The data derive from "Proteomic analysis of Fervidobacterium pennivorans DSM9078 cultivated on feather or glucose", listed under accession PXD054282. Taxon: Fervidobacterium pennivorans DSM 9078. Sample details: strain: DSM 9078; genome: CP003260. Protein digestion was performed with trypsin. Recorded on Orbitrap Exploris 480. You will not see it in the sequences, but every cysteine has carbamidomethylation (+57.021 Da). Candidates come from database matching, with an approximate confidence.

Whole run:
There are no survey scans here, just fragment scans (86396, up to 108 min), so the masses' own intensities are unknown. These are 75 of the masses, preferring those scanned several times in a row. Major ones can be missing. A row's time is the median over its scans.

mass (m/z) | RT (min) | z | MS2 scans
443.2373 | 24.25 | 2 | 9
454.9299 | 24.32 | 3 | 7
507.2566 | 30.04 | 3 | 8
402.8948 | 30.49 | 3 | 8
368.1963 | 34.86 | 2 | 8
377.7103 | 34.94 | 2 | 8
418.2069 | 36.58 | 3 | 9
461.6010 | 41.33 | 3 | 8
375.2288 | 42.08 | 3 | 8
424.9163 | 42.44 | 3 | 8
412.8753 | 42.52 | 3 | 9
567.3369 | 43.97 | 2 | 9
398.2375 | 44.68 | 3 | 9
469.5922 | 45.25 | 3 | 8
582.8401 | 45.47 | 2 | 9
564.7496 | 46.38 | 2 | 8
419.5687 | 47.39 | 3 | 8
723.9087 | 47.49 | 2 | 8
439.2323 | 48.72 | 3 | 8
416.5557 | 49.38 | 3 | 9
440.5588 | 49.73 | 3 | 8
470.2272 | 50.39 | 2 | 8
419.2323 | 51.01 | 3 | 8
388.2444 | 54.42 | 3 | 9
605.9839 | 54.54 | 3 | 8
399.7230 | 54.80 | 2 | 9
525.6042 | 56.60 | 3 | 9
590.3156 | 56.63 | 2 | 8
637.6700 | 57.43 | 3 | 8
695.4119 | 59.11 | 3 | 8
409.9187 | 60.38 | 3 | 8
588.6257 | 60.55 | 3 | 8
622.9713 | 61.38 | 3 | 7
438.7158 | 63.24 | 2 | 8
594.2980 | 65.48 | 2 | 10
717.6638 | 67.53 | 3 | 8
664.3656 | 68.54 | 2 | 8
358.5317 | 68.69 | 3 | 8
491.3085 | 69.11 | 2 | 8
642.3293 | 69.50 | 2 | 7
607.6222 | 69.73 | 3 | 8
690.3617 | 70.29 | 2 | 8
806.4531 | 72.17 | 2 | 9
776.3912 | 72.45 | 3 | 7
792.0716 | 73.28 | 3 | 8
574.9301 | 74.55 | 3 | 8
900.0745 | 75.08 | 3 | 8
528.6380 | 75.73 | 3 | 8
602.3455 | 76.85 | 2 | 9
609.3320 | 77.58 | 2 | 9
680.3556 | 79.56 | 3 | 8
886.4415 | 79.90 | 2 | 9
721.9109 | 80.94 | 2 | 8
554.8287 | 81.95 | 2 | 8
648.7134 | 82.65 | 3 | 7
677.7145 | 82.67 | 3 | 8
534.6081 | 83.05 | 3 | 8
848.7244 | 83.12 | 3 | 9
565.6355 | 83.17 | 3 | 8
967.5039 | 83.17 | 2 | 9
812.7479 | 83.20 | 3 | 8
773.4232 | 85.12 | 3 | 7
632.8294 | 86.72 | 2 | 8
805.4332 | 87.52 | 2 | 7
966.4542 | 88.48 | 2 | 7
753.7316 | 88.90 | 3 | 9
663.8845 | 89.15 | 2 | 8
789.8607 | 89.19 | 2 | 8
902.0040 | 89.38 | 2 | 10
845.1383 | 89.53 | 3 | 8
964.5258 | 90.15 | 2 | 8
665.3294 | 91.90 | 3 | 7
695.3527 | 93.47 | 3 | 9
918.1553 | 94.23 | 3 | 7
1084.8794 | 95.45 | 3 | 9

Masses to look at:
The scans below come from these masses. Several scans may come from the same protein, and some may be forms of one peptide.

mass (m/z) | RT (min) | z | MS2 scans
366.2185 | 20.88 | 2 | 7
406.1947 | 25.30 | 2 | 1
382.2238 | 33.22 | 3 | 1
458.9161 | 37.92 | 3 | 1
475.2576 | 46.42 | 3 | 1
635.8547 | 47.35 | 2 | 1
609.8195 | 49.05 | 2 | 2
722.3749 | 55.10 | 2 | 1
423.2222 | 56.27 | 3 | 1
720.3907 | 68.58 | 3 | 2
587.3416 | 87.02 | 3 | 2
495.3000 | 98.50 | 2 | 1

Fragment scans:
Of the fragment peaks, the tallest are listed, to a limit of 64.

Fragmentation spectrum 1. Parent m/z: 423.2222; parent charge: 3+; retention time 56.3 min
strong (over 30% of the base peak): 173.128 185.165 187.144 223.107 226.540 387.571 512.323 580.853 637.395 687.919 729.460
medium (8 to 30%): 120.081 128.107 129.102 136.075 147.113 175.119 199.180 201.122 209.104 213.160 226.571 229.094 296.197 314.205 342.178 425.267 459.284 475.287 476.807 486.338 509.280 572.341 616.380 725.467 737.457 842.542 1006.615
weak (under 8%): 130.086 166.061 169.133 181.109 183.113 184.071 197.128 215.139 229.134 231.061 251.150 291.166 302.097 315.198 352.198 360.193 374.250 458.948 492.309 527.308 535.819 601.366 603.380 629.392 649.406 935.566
What each peak is:
y1	147.11
y3	291.17
y5	475.29
y6	603.38
y10^2	509.28
y1-H2O	129.10
y1-NH3	130.09
a2	223.11
immonium Y	136.08
Leading candidate: SYDDALKALSGK (0.90)
Protein: PDZ domain-containing protein (Ferpe_0387, H9UAI4)

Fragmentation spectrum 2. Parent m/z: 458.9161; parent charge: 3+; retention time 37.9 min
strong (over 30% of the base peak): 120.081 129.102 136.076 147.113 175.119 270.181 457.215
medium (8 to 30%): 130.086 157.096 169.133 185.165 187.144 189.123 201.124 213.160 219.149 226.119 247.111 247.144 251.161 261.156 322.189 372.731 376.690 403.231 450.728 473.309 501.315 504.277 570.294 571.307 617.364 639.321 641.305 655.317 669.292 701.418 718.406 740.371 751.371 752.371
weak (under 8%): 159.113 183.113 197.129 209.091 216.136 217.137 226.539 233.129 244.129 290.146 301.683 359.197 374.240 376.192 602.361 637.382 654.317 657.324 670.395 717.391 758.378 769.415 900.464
What each peak is:
y1	175.12
y2	290.15
y3	403.23
y4	504.28
y5	617.36
y6	718.41
b4	457.22
b5	570.29
b6	657.32
b7	758.38
y4-NH3^2	244.13
b6-H2O	639.32
b7-H2O	740.37
Leading candidate: RQGDISTLTIDR (0.99)
Protein: PDZ domain-containing protein (Ferpe_0387, H9UAI4)

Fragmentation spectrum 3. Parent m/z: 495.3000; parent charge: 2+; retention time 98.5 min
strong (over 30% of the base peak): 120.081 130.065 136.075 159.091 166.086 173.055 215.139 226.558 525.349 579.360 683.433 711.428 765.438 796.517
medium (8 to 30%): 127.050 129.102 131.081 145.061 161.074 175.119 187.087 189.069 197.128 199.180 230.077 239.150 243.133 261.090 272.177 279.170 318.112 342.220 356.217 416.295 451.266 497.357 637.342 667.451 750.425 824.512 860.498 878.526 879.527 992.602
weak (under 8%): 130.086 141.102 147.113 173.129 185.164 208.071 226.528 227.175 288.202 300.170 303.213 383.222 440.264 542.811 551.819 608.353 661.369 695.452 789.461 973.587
What each peak is:
y1	166.09
y2	279.17
b5	525.35
b6	711.43
b6^2	356.22
b7	824.51
b2-NH3	239.15
a5	497.36
a6	683.43
a7	796.52
immonium F	120.08
immonium W	159.09
Leading candidate: VRLGVWLF (0.85)
Protein: PDZ domain-containing protein (Ferpe_0387, H9UAI4)
Looks chimeric with: DGGMEIIWYLRK, charge 3, m/z 494.26; its peaks: y1 147.11, b2 173.06, b3 230.08, y2 303.21, y3 416.30, y4 579.36, y5 765.44, y6 878.53

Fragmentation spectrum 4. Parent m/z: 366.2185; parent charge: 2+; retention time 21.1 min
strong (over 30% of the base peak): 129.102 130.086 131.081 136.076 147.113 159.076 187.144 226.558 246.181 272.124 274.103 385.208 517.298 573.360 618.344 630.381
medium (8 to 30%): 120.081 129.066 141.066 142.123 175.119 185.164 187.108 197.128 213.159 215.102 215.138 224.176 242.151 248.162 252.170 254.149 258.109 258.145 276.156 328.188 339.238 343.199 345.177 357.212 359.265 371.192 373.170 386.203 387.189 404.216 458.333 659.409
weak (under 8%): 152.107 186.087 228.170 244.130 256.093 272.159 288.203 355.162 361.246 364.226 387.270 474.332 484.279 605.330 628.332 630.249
What each peak is:
y1	147.11
y2	246.18
y3	359.27
y4	458.33
y5	573.36
y6	630.38
b2	159.08
b3	274.10
b4	373.17
y1-H2O	129.10
y1-NH3	130.09
y2-H2O	228.17
b2-H2O	141.07
b3-H2O	256.09
b4-H2O	355.16
a2	131.08
a4	345.18
parent-H2O^2	357.21
int. GDV	272.12
int. DVI	328.19
int. GDVI	385.21
Leading candidate: TGDVIVK (0.99)
Protein: PDZ domain-containing protein (Ferpe_0387, H9UAI4)

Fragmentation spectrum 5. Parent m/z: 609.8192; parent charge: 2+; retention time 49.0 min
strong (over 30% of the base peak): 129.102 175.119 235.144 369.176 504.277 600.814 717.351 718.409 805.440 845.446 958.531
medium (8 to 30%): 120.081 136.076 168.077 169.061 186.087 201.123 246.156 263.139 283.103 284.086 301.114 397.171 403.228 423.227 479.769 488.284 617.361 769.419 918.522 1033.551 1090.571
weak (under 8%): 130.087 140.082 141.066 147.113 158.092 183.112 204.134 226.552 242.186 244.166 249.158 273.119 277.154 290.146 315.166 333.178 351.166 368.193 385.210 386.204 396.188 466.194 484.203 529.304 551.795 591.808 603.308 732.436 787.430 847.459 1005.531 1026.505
Compared with scan 2, the neutral mass is about 156.10 Da lighter. The peaks in common include scan 2's y1, y2, y3, y4, y5 and y6. Shifted by that mass: that scan's b4 to 301.11 (b3 here).
What each peak is:
y1	175.12
y2	290.15
y3	403.23
y4	504.28
y5	617.36
y6	718.41
y7	805.44
y8	918.52
y9	1033.55
y10	1090.57
b2	186.09
b3	301.11
y3-NH3	386.20
y7-H2O	787.43
b2-H2O	168.08
b2-NH3	169.06
b3-H2O	283.10
b3-NH3	284.09
b4-H2O	396.19
b4-NH3	397.17
b5-NH3	484.20
b10-H2O	1026.51
a2	158.09
a3	273.12
parent-H2O^2	600.81
int. IS-H2O	183.11
int. IS	201.12
Leading candidate: QGDISTLTIDR (0.99)
Protein: PDZ domain-containing protein (Ferpe_0387, H9UAI4)

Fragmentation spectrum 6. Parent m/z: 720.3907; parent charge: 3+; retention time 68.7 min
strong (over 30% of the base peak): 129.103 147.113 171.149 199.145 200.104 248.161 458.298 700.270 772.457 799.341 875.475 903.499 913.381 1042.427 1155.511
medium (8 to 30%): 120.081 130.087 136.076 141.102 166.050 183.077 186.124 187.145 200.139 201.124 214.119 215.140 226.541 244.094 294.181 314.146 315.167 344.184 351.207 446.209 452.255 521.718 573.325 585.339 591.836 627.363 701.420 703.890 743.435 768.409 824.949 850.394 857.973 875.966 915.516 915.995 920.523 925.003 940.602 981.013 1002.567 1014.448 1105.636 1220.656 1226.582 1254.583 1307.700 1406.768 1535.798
What each peak is:
y1	147.11
y5	585.34
y8	940.60
y15^2	857.97
y17^2	981.01
b2	199.15
y1-H2O	129.10
y1-NH3	130.09
a2	171.15
immonium F	120.08
Leading candidate: VVMDAEEAFNIVKKPLNNK (0.90)
Protein: PDZ domain-containing protein (Ferpe_0387, H9UAI4)

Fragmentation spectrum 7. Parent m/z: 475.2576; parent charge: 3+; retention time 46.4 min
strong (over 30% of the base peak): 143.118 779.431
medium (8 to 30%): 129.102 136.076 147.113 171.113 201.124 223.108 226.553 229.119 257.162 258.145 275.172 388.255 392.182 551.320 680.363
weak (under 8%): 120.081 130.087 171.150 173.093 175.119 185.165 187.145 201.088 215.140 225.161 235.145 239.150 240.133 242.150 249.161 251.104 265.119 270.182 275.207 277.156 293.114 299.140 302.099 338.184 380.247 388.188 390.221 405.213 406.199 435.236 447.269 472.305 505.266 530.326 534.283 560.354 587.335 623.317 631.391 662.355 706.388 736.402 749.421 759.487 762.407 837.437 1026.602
Compared with scan 1, this peptide measures about 156.11 Da heavier. Moved by the same mass, divided by the ion's charge: that scan's y3 to 447.27 (y4 here), y5 to 631.39 (y6 here), y6 to 759.49 (y7 here), y10^2 to 587.34 (y11^2 here).
What each peak is:
y1	175.12
y4	447.27
y5	560.35
y6	631.39
y7	759.49
y7^2	380.25
y9^2	472.31
y11^2	587.34
b2	251.10
b7-H2O^2	388.19
a2	223.11
immonium Y	136.08
Leading candidate: SYDDALKALSGKR (0.90)
Protein: PDZ domain-containing protein (Ferpe_0387, H9UAI4)
Looks chimeric with: GIVEYIQK, charge 2, m/z 475.27; its peaks: y1 147.11, b2 171.11, b3 270.18, y2 275.17, y3 388.26, y4 551.32, y5 680.36, y6 779.43

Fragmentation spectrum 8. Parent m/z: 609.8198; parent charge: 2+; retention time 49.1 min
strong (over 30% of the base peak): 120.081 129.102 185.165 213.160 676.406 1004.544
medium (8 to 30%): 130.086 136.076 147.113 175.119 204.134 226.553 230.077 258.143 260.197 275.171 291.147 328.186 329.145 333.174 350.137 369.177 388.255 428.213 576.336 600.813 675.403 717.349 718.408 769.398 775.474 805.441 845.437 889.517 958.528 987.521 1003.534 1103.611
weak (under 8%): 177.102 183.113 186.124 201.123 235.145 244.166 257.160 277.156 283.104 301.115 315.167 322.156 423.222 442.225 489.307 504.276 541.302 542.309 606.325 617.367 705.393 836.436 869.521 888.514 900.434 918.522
The same precursor as scan 5 and at about the same time. The peaks in common include scan 5's b3, y1, y4, y5, y6, y7 and y8.
What each peak is:
y1	175.12
y4	504.28
y5	617.37
y6	718.41
y7	805.44
y8	918.52
b3	301.12
b3-H2O	283.10
parent-H2O^2	600.81
Leading candidate: QGDISTLTIDR (0.90)
Protein: PDZ domain-containing protein (Ferpe_0387, H9UAI4)
Looks chimeric with: IVDNVVSTLQK, charge 2, m/z 608.35; its peaks: y1 147.11, b2 213.16, y2 275.17, b3 328.19, y3 388.26, b5 541.30, y5 576.34, y6 675.40, y8 888.51

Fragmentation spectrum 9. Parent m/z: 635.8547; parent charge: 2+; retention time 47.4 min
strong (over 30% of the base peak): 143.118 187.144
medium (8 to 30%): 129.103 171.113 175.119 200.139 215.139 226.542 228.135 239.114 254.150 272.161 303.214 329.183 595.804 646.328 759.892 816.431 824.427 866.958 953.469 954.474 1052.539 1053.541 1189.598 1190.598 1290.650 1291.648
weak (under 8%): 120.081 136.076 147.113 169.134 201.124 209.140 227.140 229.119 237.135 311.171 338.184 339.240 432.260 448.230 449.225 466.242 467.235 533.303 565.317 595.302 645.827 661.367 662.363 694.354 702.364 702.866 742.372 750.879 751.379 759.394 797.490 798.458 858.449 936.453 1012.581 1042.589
What each peak is:
y1	147.11
y8	797.49
y11	1042.59
b2	229.12
y1-H2O	129.10
a2	201.12
Leading candidate: VETGSPAQLAGIK (0.40)
Protein: PDZ domain-containing protein (Ferpe_0387, H9UAI4), if the peptide is right

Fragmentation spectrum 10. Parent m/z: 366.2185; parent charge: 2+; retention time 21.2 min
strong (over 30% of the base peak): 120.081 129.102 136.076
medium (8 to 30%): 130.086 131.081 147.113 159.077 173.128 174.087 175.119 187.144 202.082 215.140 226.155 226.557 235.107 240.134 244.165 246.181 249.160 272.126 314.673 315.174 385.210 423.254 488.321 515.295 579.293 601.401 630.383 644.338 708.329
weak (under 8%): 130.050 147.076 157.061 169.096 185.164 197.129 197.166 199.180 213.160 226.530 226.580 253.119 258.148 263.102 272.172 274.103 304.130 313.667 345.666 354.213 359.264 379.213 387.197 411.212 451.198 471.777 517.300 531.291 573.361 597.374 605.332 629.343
The same precursor as scan 4 and at about the same time. Recurring here: that scan's b2, b3, y1, y2, y3, y5 and y6.
What each peak is:
y1	147.11
y2	246.18
y3	359.26
y5	573.36
y6	630.38
b2	159.08
b3	274.10
y1-H2O	129.10
y1-NH3	130.09
a2	131.08
Leading candidate: TGDVIVK (0.90)
Protein: PDZ domain-containing protein (Ferpe_0387, H9UAI4)

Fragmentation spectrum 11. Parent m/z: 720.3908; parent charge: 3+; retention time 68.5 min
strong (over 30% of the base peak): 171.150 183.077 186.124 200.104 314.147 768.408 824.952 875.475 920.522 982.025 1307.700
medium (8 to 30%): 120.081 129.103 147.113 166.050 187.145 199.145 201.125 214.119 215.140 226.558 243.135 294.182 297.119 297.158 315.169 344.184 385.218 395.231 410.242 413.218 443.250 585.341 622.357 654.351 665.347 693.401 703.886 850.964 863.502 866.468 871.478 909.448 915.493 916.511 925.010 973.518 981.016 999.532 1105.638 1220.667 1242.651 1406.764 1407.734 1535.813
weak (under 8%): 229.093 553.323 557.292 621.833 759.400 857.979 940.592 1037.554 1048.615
The same precursor as scan 6 and at about the same time. Recurring here: scan 6's b2, y1, y5, y8, y15^2 and y17^2.
What each peak is:
y1	147.11
y5	585.34
y8	940.59
y15^2	857.98
y16^2	915.49
y17^2	981.02
b2	199.15
y1-H2O	129.10
a2	171.15
immonium F	120.08
Leading candidate: VVMDAEEAFNIVKKPLNNK (0.90)
Protein: PDZ domain-containing protein (Ferpe_0387, H9UAI4)

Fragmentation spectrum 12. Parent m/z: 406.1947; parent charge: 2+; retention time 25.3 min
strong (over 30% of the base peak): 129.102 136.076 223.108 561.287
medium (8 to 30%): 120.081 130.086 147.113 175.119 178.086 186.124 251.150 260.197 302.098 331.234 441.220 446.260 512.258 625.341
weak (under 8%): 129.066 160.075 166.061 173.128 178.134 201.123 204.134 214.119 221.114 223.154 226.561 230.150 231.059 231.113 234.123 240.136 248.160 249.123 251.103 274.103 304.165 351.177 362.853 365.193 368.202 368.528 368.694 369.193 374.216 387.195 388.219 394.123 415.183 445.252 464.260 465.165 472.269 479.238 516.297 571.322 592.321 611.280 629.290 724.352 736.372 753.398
What each peak is:
y1	147.11
y2	260.20
y3	331.23
y4	446.26
y5	561.29
y6	724.35
b2	251.10
y1-H2O	129.10
y1-NH3	130.09
a2	223.11
int. DD	231.06
int. DDA	302.10
int. YDD	394.12
int. DDAL	415.18
immonium Y	136.08
Leading candidate: SYDDALK (0.95)
Protein: PDZ domain-containing protein (Ferpe_0387, H9UAI4)

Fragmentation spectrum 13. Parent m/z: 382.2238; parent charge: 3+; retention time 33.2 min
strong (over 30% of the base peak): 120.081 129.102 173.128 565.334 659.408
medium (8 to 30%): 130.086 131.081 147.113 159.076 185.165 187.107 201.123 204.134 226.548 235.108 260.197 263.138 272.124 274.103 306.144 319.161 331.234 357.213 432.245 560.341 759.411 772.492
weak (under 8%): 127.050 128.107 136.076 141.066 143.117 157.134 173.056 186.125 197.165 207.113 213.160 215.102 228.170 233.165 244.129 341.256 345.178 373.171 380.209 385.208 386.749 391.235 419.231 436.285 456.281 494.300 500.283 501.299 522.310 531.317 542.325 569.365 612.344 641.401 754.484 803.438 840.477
Against scan 4, this peptide measures about 413.23 Da heavier. Recurring here: that scan's b2, b3, b4 and y1. Shifted by that mass: that scan's y2 to 659.41 (y6 here), y3 to 772.49 (y7 here).
What each peak is:
y1	147.11
y2	204.13
y3	319.16
y4	432.25
y5	560.34
y6	659.41
y7	772.49
y7^2	386.75
y8^2	436.29
y10^2	522.31
b2	159.08
b3	274.10
b4	373.17
b7^2	357.21
y1-H2O	129.10
y1-NH3	130.09
y2-H2O	186.13
y2-NH3	187.11
y5-H2O	542.33
y6-H2O	641.40
y7-H2O	754.48
b2-H2O	141.07
a2	131.08
a4	345.18
int. GDV	272.12
int. IVK	341.26
int. GDVI	385.21
int. VKID	456.28
Leading candidate: TGDVIVKIDGK (0.99)
Protein: PDZ domain-containing protein (Ferpe_0387, H9UAI4)

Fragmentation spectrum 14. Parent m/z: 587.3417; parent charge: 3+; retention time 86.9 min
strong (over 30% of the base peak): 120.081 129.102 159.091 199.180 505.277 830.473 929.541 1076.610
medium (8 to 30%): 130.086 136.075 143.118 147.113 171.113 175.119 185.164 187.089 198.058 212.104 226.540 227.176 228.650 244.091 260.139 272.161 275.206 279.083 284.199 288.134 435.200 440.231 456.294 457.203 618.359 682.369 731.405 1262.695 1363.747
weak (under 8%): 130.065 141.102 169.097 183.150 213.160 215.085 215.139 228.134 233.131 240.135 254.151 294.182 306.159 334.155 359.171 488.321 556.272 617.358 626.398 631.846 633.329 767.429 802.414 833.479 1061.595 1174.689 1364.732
What each peak is:
y1	147.11
y2	275.21
y4	488.32
y5	617.36
y6	731.41
y7	830.47
y8	929.54
y9	1076.61
y10	1262.70
y10^2	631.85
y11	1363.75
y11^2	682.37
y13^2	767.43
b2	227.18
b3	284.20
y1-H2O	129.10
y1-NH3	130.09
a2	199.18
int. LG-CO	143.12
int. LG	171.11
int. IT	215.14
int. NE	244.09
int. GIT-H2O	254.15
int. TW-CO	260.14
int. GIT	272.16
int. TW	288.13
int. WF-CO	306.16
int. WF	334.16
int. TWF	435.20
int. VNEN	457.20
immonium F	120.08
immonium W	159.09
Leading candidate: LLGITWFVVNENVKK (0.99)
Protein: PDZ domain-containing protein (Ferpe_0387, H9UAI4)

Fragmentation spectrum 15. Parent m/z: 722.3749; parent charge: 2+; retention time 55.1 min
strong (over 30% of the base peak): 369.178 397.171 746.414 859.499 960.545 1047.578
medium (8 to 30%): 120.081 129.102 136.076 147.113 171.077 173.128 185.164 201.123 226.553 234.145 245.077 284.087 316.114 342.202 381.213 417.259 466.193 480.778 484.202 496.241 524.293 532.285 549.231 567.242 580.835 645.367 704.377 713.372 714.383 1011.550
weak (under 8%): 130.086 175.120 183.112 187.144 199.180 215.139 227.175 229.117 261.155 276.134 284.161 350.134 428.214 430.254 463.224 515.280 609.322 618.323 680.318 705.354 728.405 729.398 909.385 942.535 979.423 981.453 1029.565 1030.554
What each peak is:
y1	147.11
y3	261.16
y4	417.26
y5	532.29
y6	645.37
y7	746.41
y8	859.50
y8^2	430.25
y9	960.55
y9^2	480.78
y10	1047.58
y10^2	524.29
y11^2	580.84
b3	284.09
b4	397.17
b5	484.20
y1-H2O	129.10
y1-NH3	130.09
y7-H2O	728.41
y9-H2O	942.54
y10-H2O	1029.57
y10-NH3	1030.55
b5-H2O	466.19
b6-H2O	567.24
b7-H2O	680.32
a4	369.18
parent-H2O^2	713.37
int. IS-CO	173.13
int. IS-H2O	183.11
int. TL-CO	187.14
int. IS	201.12
int. TL	215.14
int. DI	229.12
Leading candidate: [-17.0265]-QGDISTLTIDRGGK (0.99)
Protein: PDZ domain-containing protein (Ferpe_0387, H9UAI4)

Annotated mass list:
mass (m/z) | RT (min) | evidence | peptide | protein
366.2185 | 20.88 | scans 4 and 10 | TGDVIVK | PDZ domain-containing protein (H9UAI4)
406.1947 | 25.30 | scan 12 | SYDDALK | PDZ domain-containing protein (H9UAI4)
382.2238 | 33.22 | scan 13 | TGDVIVKIDGK | PDZ domain-containing protein (H9UAI4)
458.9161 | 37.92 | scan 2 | RQGDISTLTIDR | PDZ domain-containing protein (H9UAI4)
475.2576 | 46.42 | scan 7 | SYDDALKALSGKR | PDZ domain-containing protein (H9UAI4)
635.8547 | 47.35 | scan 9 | VETGSPAQLAGIK (only a guess) | PDZ domain-containing protein (H9UAI4), if the peptide is right
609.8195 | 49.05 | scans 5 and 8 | QGDISTLTIDR | PDZ domain-containing protein (H9UAI4)
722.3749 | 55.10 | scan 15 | [-17.0265]-QGDISTLTIDRGGK | PDZ domain-containing protein (H9UAI4)
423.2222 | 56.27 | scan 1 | SYDDALKALSGK | PDZ domain-containing protein (H9UAI4)
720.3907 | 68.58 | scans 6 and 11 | VVMDAEEAFNIVKKPLNNK | PDZ domain-containing protein (H9UAI4)
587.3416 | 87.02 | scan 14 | LLGITWFVVNENVKK | PDZ domain-containing protein (H9UAI4)
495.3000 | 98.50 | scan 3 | VRLGVWLF | PDZ domain-containing protein (H9UAI4)

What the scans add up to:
- Scans 1, 2, 3, 4, 5, 6, 7, 8, 10, 11, 12, 13, 14 and 15: 11 peptides of PDZ domain-containing protein (Ferpe_0387, H9UAI4). These scans cover residues 530-563, 590-600, 604-630 and 636-643 of its 643 residues. Scan 9 may belong here too.